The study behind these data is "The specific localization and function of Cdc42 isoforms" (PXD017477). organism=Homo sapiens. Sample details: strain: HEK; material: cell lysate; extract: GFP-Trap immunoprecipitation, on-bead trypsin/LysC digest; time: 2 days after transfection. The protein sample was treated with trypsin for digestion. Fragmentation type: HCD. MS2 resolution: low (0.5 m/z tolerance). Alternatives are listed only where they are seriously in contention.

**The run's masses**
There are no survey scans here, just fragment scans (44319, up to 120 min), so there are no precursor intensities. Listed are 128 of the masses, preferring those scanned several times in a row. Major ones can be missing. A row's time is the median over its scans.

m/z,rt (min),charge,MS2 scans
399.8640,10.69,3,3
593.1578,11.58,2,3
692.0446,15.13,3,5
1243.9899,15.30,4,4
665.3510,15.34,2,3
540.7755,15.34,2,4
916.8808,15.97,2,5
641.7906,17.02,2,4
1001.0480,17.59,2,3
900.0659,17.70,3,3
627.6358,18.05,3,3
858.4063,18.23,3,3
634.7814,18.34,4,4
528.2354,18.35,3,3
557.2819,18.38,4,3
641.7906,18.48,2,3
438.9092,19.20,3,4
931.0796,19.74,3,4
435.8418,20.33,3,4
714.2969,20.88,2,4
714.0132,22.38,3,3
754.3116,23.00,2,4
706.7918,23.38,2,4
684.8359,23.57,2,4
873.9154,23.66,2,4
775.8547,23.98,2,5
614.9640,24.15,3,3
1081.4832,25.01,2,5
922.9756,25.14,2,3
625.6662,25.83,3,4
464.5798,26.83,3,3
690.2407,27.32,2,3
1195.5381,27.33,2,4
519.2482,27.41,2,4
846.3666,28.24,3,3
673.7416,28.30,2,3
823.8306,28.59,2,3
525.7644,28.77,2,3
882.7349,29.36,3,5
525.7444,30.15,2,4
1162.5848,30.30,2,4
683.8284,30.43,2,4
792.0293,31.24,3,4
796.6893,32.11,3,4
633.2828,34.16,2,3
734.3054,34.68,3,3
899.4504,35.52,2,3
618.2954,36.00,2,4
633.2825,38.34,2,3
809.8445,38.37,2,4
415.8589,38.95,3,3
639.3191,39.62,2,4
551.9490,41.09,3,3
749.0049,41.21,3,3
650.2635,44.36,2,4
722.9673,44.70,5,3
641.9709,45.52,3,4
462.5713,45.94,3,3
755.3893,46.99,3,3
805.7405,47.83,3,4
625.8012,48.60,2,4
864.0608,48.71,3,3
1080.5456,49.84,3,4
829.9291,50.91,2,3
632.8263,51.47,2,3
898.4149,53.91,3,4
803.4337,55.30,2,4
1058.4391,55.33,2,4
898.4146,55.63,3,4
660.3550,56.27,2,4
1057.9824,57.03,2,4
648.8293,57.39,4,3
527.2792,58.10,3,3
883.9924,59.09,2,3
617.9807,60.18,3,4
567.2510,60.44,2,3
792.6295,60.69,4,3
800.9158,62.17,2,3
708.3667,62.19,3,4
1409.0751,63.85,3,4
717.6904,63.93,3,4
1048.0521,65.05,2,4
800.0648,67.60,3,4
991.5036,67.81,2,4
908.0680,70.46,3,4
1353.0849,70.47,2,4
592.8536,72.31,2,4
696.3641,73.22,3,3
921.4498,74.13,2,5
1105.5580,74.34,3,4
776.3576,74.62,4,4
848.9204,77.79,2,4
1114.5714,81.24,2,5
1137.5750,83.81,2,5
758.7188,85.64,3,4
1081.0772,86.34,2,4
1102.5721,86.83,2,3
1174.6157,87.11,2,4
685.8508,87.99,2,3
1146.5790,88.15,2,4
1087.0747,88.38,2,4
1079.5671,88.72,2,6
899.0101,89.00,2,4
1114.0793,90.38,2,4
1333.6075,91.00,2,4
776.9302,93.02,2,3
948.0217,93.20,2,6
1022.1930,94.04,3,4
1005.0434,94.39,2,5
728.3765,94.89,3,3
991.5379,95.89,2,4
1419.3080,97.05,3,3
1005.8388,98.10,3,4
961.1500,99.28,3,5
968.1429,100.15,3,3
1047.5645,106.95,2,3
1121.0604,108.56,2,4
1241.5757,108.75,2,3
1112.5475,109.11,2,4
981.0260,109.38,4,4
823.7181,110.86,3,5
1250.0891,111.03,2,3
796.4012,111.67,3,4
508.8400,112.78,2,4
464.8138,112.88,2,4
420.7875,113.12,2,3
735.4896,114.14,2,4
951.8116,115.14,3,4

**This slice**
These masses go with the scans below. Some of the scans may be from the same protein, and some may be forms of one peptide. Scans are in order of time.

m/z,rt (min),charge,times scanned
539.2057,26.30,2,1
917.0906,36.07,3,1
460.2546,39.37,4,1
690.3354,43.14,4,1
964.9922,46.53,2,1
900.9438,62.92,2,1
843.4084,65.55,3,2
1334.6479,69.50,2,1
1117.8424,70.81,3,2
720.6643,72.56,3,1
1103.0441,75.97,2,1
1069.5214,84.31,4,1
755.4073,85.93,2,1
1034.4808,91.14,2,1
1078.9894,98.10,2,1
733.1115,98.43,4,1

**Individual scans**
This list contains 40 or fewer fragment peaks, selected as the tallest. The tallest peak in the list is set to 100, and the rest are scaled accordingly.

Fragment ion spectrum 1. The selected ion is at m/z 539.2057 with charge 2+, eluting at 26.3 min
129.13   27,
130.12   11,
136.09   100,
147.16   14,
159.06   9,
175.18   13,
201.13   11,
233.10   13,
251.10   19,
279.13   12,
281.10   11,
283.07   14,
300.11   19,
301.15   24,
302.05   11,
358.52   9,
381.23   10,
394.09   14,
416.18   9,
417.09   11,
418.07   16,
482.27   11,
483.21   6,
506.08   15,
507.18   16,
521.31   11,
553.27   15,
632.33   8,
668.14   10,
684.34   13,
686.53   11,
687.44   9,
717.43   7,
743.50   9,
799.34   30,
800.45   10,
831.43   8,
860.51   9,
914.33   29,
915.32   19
Leading candidate: YDDMATCMK 90%
Peaks accounted for:
129.13   27 y1-H2O,
130.12   11 unknown,
136.09   100 unknown,
147.16   14 y1,
159.06   9 unknown,
175.18   13 unknown,
201.13   11 unknown,
233.10   13 unknown,
251.10   19 a2,
279.13   12 b2,
281.10   11 unknown,
283.07   14 unknown,
300.11   19 unknown,
301.15   24 unknown,
302.05   11 unknown,
358.52   9 unknown,
381.23   10 y3,
394.09   14 b3,
416.18   9 unknown,
417.09   11 unknown,
418.07   16 unknown,
482.27   11 y4,
483.21   6 unknown,
506.08   15 unknown,
507.18   16 b4-H2O,
521.31   11 unknown,
553.27   15 y5,
632.33   8 unknown,
668.14   10 unknown,
684.34   13 y6,
686.53   11 unknown,
687.44   9 unknown,
717.43   7 unknown,
743.50   9 unknown,
799.34   30 y7,
800.45   10 y7 isotope,
831.43   8 unknown,
860.51   9 unknown,
914.33   29 y8,
915.32   19 y8 isotope

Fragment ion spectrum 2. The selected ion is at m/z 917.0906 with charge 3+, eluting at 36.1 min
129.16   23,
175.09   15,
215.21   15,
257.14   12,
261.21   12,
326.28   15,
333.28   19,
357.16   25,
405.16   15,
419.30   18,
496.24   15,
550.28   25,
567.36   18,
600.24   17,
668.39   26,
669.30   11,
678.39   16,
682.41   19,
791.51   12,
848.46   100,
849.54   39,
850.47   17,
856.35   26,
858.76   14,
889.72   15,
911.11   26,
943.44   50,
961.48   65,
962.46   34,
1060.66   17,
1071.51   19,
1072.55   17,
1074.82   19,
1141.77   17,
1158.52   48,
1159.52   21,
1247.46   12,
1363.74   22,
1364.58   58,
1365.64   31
Leading candidate: AGQCVIGLQM[+15.9949]GTNKCASQSGMTAYGTR 90%
Peaks accounted for:
129.16   23 b2,
175.09   15 y1,
215.21   15 unknown,
257.14   12 b3,
261.21   12 unknown,
326.28   15 unknown,
333.28   19 y3,
357.16   25 unknown,
405.16   15 unknown,
419.30   18 unknown,
496.24   15 y4,
550.28   25 y5-NH3,
567.36   18 y5,
600.24   17 unknown,
668.39   26 y6,
669.30   11 y6 isotope,
678.39   16 unknown,
682.41   19 unknown,
791.51   12 unknown,
848.46   100 unknown,
849.54   39 unknown,
850.47   17 unknown,
856.35   26 y8,
858.76   14 unknown,
889.72   15 unknown,
911.11   26 parent-H2O+++,
943.44   50 y9,
961.48   65 unknown,
962.46   34 unknown,
1060.66   17 unknown,
1071.51   19 y10,
1072.55   17 unknown,
1074.82   19 unknown,
1141.77   17 unknown,
1158.52   48 y11,
1159.52   21 y11 isotope,
1247.46   12 y24++,
1363.74   22 unknown,
1364.58   58 unknown,
1365.64   31 unknown

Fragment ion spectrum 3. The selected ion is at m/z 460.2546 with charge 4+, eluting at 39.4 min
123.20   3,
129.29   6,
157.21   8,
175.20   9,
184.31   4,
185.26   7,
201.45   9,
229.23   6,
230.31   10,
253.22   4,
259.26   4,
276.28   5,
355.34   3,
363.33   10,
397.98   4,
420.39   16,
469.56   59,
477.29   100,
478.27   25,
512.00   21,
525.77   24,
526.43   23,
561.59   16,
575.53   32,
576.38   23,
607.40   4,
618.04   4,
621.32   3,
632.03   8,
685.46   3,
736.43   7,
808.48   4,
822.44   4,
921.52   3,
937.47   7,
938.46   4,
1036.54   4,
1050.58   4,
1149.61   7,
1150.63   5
Leading candidate: LDKSQIHDIVLVGGSTR 70% / M(+15.99)D(-18.01)KAKIHDIVLVGGSTR 15% / another sequence or form 15%
Peaks accounted for, taking the likeliest candidate:
123.20   3 unknown,
129.29   6 unknown,
157.21   8 y1-H2O,
175.20   9 y1,
184.31   4 unknown,
185.26   7 unknown,
201.45   9 unknown,
229.23   6 b2,
230.31   10 unknown,
253.22   4 unknown,
259.26   4 y2-NH3,
276.28   5 y2,
355.34   3 unknown,
363.33   10 y3,
397.98   4 unknown,
420.39   16 y4,
469.56   59 b8++,
477.29   100 y5,
478.27   25 y5 isotope,
512.00   21 unknown,
525.77   24 b9++,
526.43   23 unknown,
561.59   16 unknown,
575.53   32 b10++,
576.38   23 y6,
607.40   4 unknown,
618.04   4 unknown,
621.32   3 unknown,
632.03   8 b11++,
685.46   3 b6,
736.43   7 unknown,
808.48   4 unknown,
822.44   4 b7,
921.52   3 unknown,
937.47   7 b8,
938.46   4 b8 isotope,
1036.54   4 unknown,
1050.58   4 b9,
1149.61   7 b10,
1150.63   5 b10 isotope

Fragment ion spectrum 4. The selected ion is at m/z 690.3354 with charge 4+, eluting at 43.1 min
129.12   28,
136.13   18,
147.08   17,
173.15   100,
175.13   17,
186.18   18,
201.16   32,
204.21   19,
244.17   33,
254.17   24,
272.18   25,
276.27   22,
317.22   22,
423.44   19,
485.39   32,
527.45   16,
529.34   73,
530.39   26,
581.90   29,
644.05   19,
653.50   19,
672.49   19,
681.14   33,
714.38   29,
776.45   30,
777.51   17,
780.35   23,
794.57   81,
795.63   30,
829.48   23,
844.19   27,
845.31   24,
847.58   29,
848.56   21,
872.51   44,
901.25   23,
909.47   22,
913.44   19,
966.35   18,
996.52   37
Leading candidate: SIAACHNVGLLAHDGQVNEDGQPDLGK 90%
Peaks accounted for:
129.12   28 y1-H2O,
136.13   18 unknown,
147.08   17 y1,
173.15   100 a2,
175.13   17 unknown,
186.18   18 y2-H2O,
201.16   32 b2,
204.21   19 y2,
244.17   33 a3,
254.17   24 b3-H2O,
272.18   25 b3,
276.27   22 unknown,
317.22   22 y3,
423.44   19 unknown,
485.39   32 unknown,
527.45   16 unknown,
529.34   73 y5,
530.39   26 y5 isotope,
581.90   29 unknown,
644.05   19 unknown,
653.50   19 unknown,
672.49   19 unknown,
681.14   33 unknown,
714.38   29 y7,
776.45   30 b23+++,
777.51   17 unknown,
780.35   23 unknown,
794.57   81 b16++,
795.63   30 unknown,
829.48   23 y8,
844.19   27 b17++,
845.31   24 unknown,
847.58   29 unknown,
848.56   21 unknown,
872.51   44 unknown,
901.25   23 b18++,
909.47   22 unknown,
913.44   19 unknown,
966.35   18 unknown,
996.52   37 unknown

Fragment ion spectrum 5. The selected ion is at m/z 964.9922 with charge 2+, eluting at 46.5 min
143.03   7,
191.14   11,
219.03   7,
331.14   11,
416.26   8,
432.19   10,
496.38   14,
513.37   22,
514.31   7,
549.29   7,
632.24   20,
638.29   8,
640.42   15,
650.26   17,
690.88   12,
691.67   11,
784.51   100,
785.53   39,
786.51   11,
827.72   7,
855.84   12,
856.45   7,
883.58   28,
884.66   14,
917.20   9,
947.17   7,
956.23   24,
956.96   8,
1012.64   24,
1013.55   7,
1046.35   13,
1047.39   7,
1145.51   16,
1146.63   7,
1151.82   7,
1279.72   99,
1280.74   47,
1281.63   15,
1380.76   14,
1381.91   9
Leading candidate: SMGTGDTPGLEVPSSPLRK 99%
Peaks accounted for:
143.03   7 unknown,
191.14   11 a2,
219.03   7 b2,
331.14   11 unknown,
416.26   8 unknown,
432.19   10 unknown,
496.38   14 y4-NH3,
513.37   22 y4,
514.31   7 y4 isotope,
549.29   7 b6,
632.24   20 b7-H2O,
638.29   8 unknown,
640.42   15 y12++,
650.26   17 b7,
690.88   12 y13++,
691.67   11 unknown,
784.51   100 y7,
785.53   39 y7 isotope,
786.51   11 unknown,
827.72   7 y16++,
855.84   12 y17++,
856.45   7 unknown,
883.58   28 y8,
884.66   14 y8 isotope,
917.20   9 unknown,
947.17   7 unknown,
956.23   24 parent-H2O++,
956.96   8 parent-NH3++,
1012.64   24 y9,
1013.55   7 y9 isotope,
1046.35   13 b11,
1047.39   7 b11 isotope,
1145.51   16 b12,
1146.63   7 b12 isotope,
1151.82   7 unknown,
1279.72   99 y12,
1280.74   47 y12 isotope,
1281.63   15 unknown,
1380.76   14 y13,
1381.91   9 y13 isotope

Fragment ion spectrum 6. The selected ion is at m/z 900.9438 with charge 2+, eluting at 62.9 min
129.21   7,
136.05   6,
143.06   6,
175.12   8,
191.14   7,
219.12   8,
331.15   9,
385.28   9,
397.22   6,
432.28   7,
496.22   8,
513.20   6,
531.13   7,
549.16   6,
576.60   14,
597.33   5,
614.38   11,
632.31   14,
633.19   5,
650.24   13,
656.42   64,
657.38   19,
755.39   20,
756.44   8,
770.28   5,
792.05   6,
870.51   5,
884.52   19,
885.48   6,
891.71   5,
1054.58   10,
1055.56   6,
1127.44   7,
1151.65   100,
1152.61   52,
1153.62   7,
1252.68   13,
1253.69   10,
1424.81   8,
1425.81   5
Compared with scan 5, the neutral mass is about 128.10 Da lighter. Shared peaks include that scan's b2, b6 and b7. Moved by the same mass: scan 5's y4 to 385.28 (y3 here), y7 to 656.42 (y6 here), y8 to 755.39 (y7 here), y9 to 884.52 (y8 here), y12 to 1151.65 (y11 here).
Leading candidate: SMGTGDTPGLEVPSSPLR 99%
Peaks accounted for:
129.21   7 unknown,
136.05   6 unknown,
143.06   6 unknown,
175.12   8 y1,
191.14   7 a2,
219.12   8 b2,
331.15   9 unknown,
385.28   9 y3,
397.22   6 unknown,
432.28   7 unknown,
496.22   8 unknown,
513.20   6 unknown,
531.13   7 b6-H2O,
549.16   6 b6,
576.60   14 y11++,
597.33   5 unknown,
614.38   11 unknown,
632.31   14 b7-H2O,
633.19   5 unknown,
650.24   13 b7,
656.42   64 y6,
657.38   19 y6 isotope,
755.39   20 y7,
756.44   8 y7 isotope,
770.28   5 unknown,
792.05   6 y16++,
870.51   5 unknown,
884.52   19 y8,
885.48   6 y8 isotope,
891.71   5 unknown,
1054.58   10 y10,
1055.56   6 y10 isotope,
1127.44   7 b12-H2O,
1151.65   100 y11,
1152.61   52 y11 isotope,
1153.62   7 unknown,
1252.68   13 y12,
1253.69   10 y12 isotope,
1424.81   8 y14,
1425.81   5 y14 isotope

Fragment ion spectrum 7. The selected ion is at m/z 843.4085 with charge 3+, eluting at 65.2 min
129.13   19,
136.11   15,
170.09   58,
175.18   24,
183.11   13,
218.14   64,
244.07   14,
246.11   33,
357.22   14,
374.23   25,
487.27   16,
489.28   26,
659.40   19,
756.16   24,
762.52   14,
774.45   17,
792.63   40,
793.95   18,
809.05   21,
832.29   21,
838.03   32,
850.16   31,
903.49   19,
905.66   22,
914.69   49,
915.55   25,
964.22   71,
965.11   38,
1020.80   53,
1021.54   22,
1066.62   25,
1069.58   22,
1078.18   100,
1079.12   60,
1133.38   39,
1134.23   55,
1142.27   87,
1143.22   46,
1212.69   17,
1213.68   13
Leading candidate: STANLPEAHGCCWKTEAQNLKAR 90%
Peaks accounted for:
129.13   19 unknown,
136.11   15 unknown,
170.09   58 unknown,
175.18   24 y1,
183.11   13 unknown,
218.14   64 unknown,
244.07   14 unknown,
246.11   33 y2,
357.22   14 unknown,
374.23   25 y3 or b4,
487.27   16 y4 or b5,
489.28   26 unknown,
659.40   19 unknown,
756.16   24 unknown,
762.52   14 unknown,
774.45   17 unknown,
792.63   40 unknown,
793.95   18 unknown,
809.05   21 unknown,
832.29   21 unknown,
838.03   32 unknown,
850.16   31 unknown,
903.49   19 b9-H2O,
905.66   22 unknown,
914.69   49 unknown,
915.55   25 unknown,
964.22   71 b18++ or y17-H2O++,
965.11   38 unknown,
1020.80   53 unknown,
1021.54   22 y18++ or b19++,
1066.62   25 unknown,
1069.58   22 unknown,
1078.18   100 y19++ or b20++,
1079.12   60 unknown,
1133.38   39 unknown,
1134.23   55 unknown,
1142.27   87 b21++,
1143.22   46 unknown,
1212.69   17 unknown,
1213.68   13 unknown

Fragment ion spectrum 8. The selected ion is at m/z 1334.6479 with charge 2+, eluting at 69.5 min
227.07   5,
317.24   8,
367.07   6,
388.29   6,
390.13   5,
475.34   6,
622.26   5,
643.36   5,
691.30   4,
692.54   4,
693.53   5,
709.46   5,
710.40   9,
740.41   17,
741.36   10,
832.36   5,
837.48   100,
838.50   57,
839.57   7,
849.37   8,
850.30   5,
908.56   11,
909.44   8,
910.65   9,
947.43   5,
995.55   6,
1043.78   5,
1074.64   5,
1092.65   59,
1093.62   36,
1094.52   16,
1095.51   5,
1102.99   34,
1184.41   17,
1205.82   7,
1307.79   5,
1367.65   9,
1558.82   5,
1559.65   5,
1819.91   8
Leading candidate: WDYPEGTPNGGSTTLPSAPPPASAGLK 99%
Peaks accounted for:
227.07   5 unknown,
317.24   8 y3,
367.07   6 unknown,
388.29   6 y4,
390.13   5 unknown,
475.34   6 y5,
622.26   5 unknown,
643.36   5 y7,
691.30   4 b5,
692.54   4 unknown,
693.53   5 unknown,
709.46   5 unknown,
710.40   9 unknown,
740.41   17 y8,
741.36   10 y8 isotope,
832.36   5 b7-NH3,
837.48   100 y9,
838.50   57 y9 isotope,
839.57   7 unknown,
849.37   8 b7,
850.30   5 b7 isotope,
908.56   11 y10,
909.44   8 y10 isotope,
910.65   9 y20++,
947.43   5 unknown,
995.55   6 y11,
1043.78   5 unknown,
1074.64   5 y12-H2O,
1092.65   59 y12,
1093.62   36 y12 isotope,
1094.52   16 unknown,
1095.51   5 unknown,
1102.99   34 y24++,
1184.41   17 y25++,
1205.82   7 y13,
1307.79   5 unknown,
1367.65   9 unknown,
1558.82   5 b15-H2O,
1559.65   5 unknown,
1819.91   8 y20

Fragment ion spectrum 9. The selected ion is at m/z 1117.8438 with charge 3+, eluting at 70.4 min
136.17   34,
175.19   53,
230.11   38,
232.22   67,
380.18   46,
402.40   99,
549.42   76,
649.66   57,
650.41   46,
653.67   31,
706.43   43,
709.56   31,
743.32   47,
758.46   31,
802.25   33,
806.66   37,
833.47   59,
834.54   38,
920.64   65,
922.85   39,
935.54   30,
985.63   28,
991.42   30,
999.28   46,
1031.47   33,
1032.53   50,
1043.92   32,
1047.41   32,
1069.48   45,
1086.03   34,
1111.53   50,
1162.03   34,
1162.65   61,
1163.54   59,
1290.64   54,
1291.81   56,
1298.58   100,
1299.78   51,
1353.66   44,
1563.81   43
Leading candidate: LGTDKCDNSSMSLQMGYTQGANQSGQVFGLGR at M+1 40% / LGTDKCDN[+0.9840]SSMSLQMGYTQGANQSGQVFGLGR 35% / another sequence or form 25%
Peaks accounted for, taking the likeliest candidate:
136.17   34 Y immonium,
175.19   53 y1,
230.11   38 unknown,
232.22   67 y2,
380.18   46 unknown,
402.40   99 y4,
549.42   76 y5,
649.66   57 unknown,
650.41   46 unknown,
653.67   31 unknown,
706.43   43 unknown,
709.56   31 unknown,
743.32   47 unknown,
758.46   31 y7-H2O,
802.25   33 unknown,
806.66   37 b15++,
833.47   59 y8,
834.54   38 y8 isotope,
920.64   65 y9,
922.85   39 unknown,
935.54   30 unknown,
985.63   28 unknown,
991.42   30 y19-H2O++ or y19-NH3++,
999.28   46 unknown,
1031.47   33 unknown,
1032.53   50 unknown,
1043.92   32 unknown,
1047.41   32 unknown,
1069.48   45 unknown,
1086.03   34 unknown,
1111.53   50 parent-H2O+++,
1162.03   34 unknown,
1162.65   61 y11,
1163.54   59 unknown,
1290.64   54 y13,
1291.81   56 unknown,
1298.58   100 unknown,
1299.78   51 unknown,
1353.66   44 unknown,
1563.81   43 unknown

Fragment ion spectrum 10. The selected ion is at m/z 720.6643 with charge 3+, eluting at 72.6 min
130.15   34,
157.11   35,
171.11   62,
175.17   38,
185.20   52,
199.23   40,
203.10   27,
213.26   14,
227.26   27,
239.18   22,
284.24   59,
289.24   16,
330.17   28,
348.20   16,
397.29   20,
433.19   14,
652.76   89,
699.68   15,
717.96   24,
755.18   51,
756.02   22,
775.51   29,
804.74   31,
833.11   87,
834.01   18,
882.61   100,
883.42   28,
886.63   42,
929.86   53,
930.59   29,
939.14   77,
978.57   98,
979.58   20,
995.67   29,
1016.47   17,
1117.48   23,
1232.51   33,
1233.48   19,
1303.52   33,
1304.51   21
Leading candidate: unknown

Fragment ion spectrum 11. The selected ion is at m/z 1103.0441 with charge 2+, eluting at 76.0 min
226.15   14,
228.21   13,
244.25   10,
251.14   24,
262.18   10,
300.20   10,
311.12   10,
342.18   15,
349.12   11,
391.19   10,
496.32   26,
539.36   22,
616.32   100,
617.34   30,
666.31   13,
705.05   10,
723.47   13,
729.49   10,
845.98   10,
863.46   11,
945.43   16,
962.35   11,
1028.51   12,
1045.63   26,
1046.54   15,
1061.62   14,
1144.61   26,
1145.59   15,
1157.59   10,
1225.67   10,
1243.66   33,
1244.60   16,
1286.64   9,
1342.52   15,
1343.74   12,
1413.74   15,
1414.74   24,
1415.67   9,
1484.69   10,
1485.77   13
Leading candidate: INNACFEAVVVTNTIPQEDK 90%
Peaks accounted for:
226.15   14 unknown,
228.21   13 b2,
244.25   10 unknown,
251.14   24 unknown,
262.18   10 y2,
300.20   10 unknown,
311.12   10 unknown,
342.18   15 b3,
349.12   11 unknown,
391.19   10 y3,
496.32   26 unknown,
539.36   22 unknown,
616.32   100 y5,
617.34   30 y5 isotope,
666.31   13 unknown,
705.05   10 unknown,
723.47   13 unknown,
729.49   10 y6,
845.98   10 unknown,
863.46   11 b8,
945.43   16 b9-NH3,
962.35   11 b9,
1028.51   12 y9-NH3,
1045.63   26 y9,
1046.54   15 unknown,
1061.62   14 b10,
1144.61   26 y10,
1145.59   15 y10 isotope,
1157.59   10 unknown,
1225.67   10 y11-H2O,
1243.66   33 y11,
1244.60   16 unknown,
1286.64   9 unknown,
1342.52   15 unknown,
1343.74   12 unknown,
1413.74   15 y13,
1414.74   24 unknown,
1415.67   9 unknown,
1484.69   10 unknown,
1485.77   13 unknown

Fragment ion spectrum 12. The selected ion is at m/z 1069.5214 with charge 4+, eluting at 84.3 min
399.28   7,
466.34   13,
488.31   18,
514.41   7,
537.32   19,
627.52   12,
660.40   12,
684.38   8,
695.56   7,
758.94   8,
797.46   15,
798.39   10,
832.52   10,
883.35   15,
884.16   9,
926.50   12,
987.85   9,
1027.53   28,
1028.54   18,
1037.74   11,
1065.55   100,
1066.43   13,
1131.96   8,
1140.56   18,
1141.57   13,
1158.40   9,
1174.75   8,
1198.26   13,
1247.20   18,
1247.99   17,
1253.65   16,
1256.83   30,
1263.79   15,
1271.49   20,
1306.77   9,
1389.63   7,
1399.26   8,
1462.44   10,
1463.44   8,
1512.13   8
Leading candidate: EGAAHAFAQYNLDQFTPVKIEGYEDQVLITEHGDLGNGK 90%
Peaks accounted for:
399.28   7 y8++,
466.34   13 b5,
488.31   18 y5,
514.41   7 y10++,
537.32   19 b6,
627.52   12 y12++,
660.40   12 y7,
684.38   8 b7,
695.56   7 unknown,
758.94   8 b14++,
797.46   15 y8,
798.39   10 unknown,
832.52   10 b15++,
883.35   15 b9 or b16++,
884.16   9 unknown,
926.50   12 y9,
987.85   9 unknown,
1027.53   28 y10,
1028.54   18 unknown,
1037.74   11 y19++,
1065.55   100 unknown,
1066.43   13 unknown,
1131.96   8 y30+++,
1140.56   18 y11,
1141.57   13 y11 isotope,
1158.40   9 y21++,
1174.75   8 unknown,
1198.26   13 y32+++,
1247.20   18 y23-H2O++ or y33+++,
1247.99   17 unknown,
1253.65   16 y12,
1256.83   30 unknown,
1263.79   15 unknown,
1271.49   20 unknown,
1306.77   9 y24++,
1389.63   7 unknown,
1399.26   8 unknown,
1462.44   10 b26++,
1463.44   8 unknown,
1512.13   8 b27++

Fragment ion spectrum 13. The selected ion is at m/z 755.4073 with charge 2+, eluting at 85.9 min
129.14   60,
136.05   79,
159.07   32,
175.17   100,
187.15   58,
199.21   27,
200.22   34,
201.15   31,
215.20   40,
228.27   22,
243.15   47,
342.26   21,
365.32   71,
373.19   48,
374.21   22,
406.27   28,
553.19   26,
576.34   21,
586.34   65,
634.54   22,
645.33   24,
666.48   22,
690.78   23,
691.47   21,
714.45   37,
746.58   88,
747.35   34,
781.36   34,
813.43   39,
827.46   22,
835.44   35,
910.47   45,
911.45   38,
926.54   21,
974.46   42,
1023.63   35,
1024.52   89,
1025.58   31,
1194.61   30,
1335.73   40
Leading candidate: ELYLFDVLRADR 99%
Peaks accounted for:
129.14   60 unknown,
136.05   79 Y immonium,
159.07   32 unknown,
175.17   100 y1,
187.15   58 unknown,
199.21   27 unknown,
200.22   34 unknown,
201.15   31 unknown,
215.20   40 a2,
228.27   22 unknown,
243.15   47 b2,
342.26   21 unknown,
365.32   71 y6++,
373.19   48 unknown,
374.21   22 unknown,
406.27   28 b3,
553.19   26 y9++,
576.34   21 unknown,
586.34   65 unknown,
634.54   22 y10++,
645.33   24 unknown,
666.48   22 b5,
690.78   23 y11++,
691.47   21 unknown,
714.45   37 unknown,
746.58   88 parent-H2O++,
747.35   34 unknown,
781.36   34 b6,
813.43   39 unknown,
827.46   22 y7-NH3,
835.44   35 unknown,
910.47   45 unknown,
911.45   38 unknown,
926.54   21 unknown,
974.46   42 unknown,
1023.63   35 unknown,
1024.52   89 unknown,
1025.58   31 unknown,
1194.61   30 unknown,
1335.73   40 b11

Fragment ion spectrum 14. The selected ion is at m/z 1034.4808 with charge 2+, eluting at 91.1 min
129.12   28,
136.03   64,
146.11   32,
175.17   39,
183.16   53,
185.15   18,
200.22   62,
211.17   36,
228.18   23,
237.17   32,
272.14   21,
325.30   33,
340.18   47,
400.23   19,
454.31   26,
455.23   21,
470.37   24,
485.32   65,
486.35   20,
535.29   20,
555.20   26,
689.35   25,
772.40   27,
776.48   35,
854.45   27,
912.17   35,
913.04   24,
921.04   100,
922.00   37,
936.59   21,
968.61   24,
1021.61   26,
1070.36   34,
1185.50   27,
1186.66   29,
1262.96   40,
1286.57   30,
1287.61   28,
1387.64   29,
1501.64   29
Leading candidate: NLPIENTTDCLSTMASVCR 90%
Peaks accounted for:
129.12   28 unknown,
136.03   64 unknown,
146.11   32 unknown,
175.17   39 y1,
183.16   53 unknown,
185.15   18 unknown,
200.22   62 a2,
211.17   36 b2-NH3,
228.18   23 b2,
237.17   32 unknown,
272.14   21 unknown,
325.30   33 b3,
340.18   47 unknown,
400.23   19 unknown,
454.31   26 unknown,
455.23   21 unknown,
470.37   24 unknown,
485.32   65 unknown,
486.35   20 unknown,
535.29   20 y5,
555.20   26 unknown,
689.35   25 unknown,
772.40   27 unknown,
776.48   35 unknown,
854.45   27 y8,
912.17   35 unknown,
913.04   24 unknown,
921.04   100 y17++,
922.00   37 unknown,
936.59   21 unknown,
968.61   24 y18-H2O++,
1021.61   26 unknown,
1070.36   34 y10,
1185.50   27 y11,
1186.66   29 a11,
1262.96   40 unknown,
1286.57   30 y12,
1287.61   28 y12 isotope,
1387.64   29 y13,
1501.64   29 y14

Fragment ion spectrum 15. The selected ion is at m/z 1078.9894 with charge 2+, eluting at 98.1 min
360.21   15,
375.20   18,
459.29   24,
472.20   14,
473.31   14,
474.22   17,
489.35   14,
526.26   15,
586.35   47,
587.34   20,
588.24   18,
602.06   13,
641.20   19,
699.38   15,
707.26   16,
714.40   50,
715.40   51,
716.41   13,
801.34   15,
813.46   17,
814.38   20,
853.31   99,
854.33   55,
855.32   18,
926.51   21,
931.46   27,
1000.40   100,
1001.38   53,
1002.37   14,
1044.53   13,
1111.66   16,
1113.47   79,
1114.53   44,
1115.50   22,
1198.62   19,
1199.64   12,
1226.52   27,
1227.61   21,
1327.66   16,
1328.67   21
Leading candidate: TSGNVEDDLIIFPDDCEFK 90%
Peaks accounted for:
360.21   15 b4,
375.20   18 unknown,
459.29   24 b5,
472.20   14 unknown,
473.31   14 unknown,
474.22   17 unknown,
489.35   14 unknown,
526.26   15 y4,
586.35   47 unknown,
587.34   20 unknown,
588.24   18 b6,
602.06   13 unknown,
641.20   19 y5,
699.38   15 unknown,
707.26   16 unknown,
714.40   50 unknown,
715.40   51 unknown,
716.41   13 unknown,
801.34   15 b8-NH3,
813.46   17 unknown,
814.38   20 unknown,
853.31   99 y7,
854.33   55 y7 isotope,
855.32   18 unknown,
926.51   21 unknown,
931.46   27 b9,
1000.40   100 y8,
1001.38   53 y8 isotope,
1002.37   14 unknown,
1044.53   13 b10,
1111.66   16 unknown,
1113.47   79 y9,
1114.53   44 y9 isotope,
1115.50   22 unknown,
1198.62   19 unknown,
1199.64   12 unknown,
1226.52   27 y10,
1227.61   21 y10 isotope,
1327.66   16 unknown,
1328.67   21 unknown

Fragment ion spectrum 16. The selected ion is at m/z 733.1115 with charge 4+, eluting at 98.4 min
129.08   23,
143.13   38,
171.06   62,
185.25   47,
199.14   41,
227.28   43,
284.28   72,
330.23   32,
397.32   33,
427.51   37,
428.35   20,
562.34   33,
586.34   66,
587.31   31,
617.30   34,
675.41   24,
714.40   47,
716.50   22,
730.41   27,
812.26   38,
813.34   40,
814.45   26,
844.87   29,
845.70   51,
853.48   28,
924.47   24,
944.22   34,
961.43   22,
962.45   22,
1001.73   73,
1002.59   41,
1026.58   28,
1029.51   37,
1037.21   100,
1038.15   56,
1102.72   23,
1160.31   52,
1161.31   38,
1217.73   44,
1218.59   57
Leading candidate: VAILVDD[-18.0106]M[+15.9949]ADTCGTICHAADKLLSAGATR 20% / VAILVD[-18.0106]DM[+15.9949]ADTCGTICHAADKLLSAGATR 20% / another sequence or form 60%
Peaks accounted for, taking the likeliest candidate:
129.08   23 unknown,
143.13   38 a2,
171.06   62 b2,
185.25   47 unknown,
199.14   41 unknown,
227.28   43 unknown,
284.28   72 b3,
330.23   32 unknown,
397.32   33 b4,
427.51   37 unknown,
428.35   20 unknown,
562.34   33 y6,
586.34   66 unknown,
587.31   31 unknown,
617.30   34 unknown,
675.41   24 y7,
714.40   47 unknown,
716.50   22 unknown,
730.41   27 unknown,
812.26   38 y24+++,
813.34   40 unknown,
814.45   26 unknown,
844.87   29 unknown,
845.70   51 unknown,
853.48   28 unknown,
924.47   24 unknown,
944.22   34 unknown,
961.43   22 unknown,
962.45   22 unknown,
1001.73   73 unknown,
1002.59   41 unknown,
1026.58   28 unknown,
1029.51   37 unknown,
1037.21   100 unknown,
1038.15   56 unknown,
1102.72   23 y11,
1160.31   52 y23++,
1161.31   38 unknown,
1217.73   44 y24++,
1218.59   57 unknown

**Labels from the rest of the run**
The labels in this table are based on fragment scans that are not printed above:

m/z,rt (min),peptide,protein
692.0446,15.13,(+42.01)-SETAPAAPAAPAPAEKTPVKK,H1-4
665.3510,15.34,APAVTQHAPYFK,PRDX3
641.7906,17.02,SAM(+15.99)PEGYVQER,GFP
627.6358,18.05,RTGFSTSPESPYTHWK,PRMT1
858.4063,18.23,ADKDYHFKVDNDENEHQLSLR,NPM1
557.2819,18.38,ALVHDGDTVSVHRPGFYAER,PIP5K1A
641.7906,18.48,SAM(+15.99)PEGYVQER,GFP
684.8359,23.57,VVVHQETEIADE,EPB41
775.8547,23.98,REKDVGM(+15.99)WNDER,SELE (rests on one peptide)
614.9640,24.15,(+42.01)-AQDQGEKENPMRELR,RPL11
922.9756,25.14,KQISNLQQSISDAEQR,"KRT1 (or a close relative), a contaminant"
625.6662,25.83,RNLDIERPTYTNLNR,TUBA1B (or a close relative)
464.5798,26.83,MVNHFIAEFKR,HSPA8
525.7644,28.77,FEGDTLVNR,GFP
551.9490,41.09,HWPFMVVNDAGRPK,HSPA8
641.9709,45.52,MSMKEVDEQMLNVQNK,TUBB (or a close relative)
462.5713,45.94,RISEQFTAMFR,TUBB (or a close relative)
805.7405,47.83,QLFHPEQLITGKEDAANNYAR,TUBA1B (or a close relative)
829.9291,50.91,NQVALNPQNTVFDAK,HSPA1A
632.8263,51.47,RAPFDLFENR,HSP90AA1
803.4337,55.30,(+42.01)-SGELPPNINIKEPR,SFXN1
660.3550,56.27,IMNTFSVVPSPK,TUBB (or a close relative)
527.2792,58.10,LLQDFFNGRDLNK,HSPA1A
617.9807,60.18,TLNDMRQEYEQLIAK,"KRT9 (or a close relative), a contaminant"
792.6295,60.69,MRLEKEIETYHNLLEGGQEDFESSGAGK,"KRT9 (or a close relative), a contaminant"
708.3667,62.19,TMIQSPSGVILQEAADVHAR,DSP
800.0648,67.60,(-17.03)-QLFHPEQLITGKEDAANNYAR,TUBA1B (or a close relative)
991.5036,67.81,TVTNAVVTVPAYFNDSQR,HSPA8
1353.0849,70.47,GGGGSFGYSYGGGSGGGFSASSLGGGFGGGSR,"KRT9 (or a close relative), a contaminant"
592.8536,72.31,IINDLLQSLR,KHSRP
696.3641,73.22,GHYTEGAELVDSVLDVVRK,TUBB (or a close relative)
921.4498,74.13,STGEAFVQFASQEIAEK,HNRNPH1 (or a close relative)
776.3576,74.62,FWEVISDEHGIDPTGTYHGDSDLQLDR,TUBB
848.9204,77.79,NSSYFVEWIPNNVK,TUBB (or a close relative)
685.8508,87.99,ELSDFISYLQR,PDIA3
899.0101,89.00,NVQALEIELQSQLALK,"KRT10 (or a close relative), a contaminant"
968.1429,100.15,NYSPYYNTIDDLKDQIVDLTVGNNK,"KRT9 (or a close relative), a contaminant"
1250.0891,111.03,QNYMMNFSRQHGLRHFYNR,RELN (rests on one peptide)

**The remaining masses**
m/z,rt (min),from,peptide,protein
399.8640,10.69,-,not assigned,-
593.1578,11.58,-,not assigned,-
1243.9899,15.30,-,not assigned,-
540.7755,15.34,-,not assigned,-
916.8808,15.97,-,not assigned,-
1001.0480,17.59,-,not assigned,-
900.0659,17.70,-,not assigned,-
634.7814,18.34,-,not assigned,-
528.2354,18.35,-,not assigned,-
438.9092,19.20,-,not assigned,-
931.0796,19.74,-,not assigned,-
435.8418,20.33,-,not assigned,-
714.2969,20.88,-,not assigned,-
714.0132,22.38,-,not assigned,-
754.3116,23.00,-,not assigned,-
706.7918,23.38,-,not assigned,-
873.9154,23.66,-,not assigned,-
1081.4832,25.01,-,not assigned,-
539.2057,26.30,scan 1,YDDMATCMK,YWHAQ
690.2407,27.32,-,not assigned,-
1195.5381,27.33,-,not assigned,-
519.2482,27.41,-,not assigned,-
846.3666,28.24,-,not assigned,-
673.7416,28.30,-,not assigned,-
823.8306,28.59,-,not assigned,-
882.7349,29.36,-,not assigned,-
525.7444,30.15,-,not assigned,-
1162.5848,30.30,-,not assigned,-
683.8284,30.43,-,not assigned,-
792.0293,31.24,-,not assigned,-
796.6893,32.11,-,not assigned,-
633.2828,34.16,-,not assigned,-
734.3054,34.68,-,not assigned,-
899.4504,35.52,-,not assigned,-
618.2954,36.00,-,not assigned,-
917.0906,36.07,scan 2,AGQCVIGLQM[+15.9949]GTNKCASQSGMTAYGTR,CNN2
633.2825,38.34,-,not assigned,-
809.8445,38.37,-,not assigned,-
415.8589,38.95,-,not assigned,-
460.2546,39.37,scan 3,LDKSQIHDIVLVGGSTR (uncertain),"HSPA8, if the peptide is right"
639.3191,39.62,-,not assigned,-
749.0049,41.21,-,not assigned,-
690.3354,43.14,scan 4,SIAACHNVGLLAHDGQVNEDGQPDLGK,COA7
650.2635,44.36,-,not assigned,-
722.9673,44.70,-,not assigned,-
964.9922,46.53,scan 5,SMGTGDTPGLEVPSSPLRK,ZC3HC1
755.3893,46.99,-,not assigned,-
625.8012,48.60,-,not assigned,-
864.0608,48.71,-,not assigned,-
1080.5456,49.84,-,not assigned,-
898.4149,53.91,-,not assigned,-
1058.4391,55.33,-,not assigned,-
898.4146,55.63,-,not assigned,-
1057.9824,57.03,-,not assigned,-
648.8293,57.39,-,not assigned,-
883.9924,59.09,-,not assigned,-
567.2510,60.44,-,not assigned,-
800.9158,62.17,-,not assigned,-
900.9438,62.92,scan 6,SMGTGDTPGLEVPSSPLR,ZC3HC1
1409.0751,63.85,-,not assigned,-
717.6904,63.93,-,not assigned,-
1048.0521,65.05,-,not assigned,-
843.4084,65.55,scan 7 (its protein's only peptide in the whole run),STANLPEAHGCCWKTEAQNLKAR,TSGA10IP (rests on one peptide)
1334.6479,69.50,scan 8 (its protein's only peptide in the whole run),WDYPEGTPNGGSTTLPSAPPPASAGLK,NBDY (rests on one peptide)
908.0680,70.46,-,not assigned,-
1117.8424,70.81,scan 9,LGTDKCDNSSMSLQMGYTQGANQSGQVFGLGR at M+1 (only a guess),"CNN2, if the peptide is right"
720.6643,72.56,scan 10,not assigned,-
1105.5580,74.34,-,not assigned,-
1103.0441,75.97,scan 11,INNACFEAVVVTNTIPQEDK,PRPS1
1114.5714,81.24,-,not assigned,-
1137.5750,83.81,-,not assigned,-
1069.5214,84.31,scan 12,EGAAHAFAQYNLDQFTPVKIEGYEDQVLITEHGDLGNGK,CAPZA2
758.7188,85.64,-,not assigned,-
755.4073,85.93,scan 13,ELYLFDVLRADR,ASNS
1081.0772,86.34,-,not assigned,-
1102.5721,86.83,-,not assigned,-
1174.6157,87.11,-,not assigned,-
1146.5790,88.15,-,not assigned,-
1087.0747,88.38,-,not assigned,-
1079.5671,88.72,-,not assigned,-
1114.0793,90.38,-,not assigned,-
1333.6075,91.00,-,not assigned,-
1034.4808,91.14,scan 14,NLPIENTTDCLSTMASVCR,CYRIB
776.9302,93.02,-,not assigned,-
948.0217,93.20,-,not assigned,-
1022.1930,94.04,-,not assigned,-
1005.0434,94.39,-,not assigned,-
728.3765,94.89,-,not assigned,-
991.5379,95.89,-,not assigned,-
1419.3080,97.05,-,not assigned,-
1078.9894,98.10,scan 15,TSGNVEDDLIIFPDDCEFK,ADRM1
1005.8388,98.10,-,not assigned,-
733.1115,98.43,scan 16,VAILVDD[-18.0106]M[+15.9949]ADTCGTICHAADKLLSAGATR (only a guess),"PRPS1, if the peptide is right"
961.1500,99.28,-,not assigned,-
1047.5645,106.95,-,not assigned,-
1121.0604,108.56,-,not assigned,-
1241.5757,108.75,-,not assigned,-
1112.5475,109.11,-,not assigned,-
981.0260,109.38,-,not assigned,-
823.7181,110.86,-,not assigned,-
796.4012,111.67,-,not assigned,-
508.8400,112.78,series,"likely a PEG-type polymer or detergent, one of a series 44.026 Da apart in neutral mass",-
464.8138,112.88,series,"likely a PEG-type polymer or detergent, one of a series 44.026 Da apart in neutral mass",-
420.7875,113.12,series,"likely a PEG-type polymer or detergent, one of a series 44.026 Da apart in neutral mass",-
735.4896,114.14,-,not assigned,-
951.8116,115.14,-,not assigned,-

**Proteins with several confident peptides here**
- Scans 5 and 6: 2 peptides of Zinc finger C3HC-type protein 1 (ZC3HC1, Q86WB0). These scans cover residues 381-399 of its 502 residues.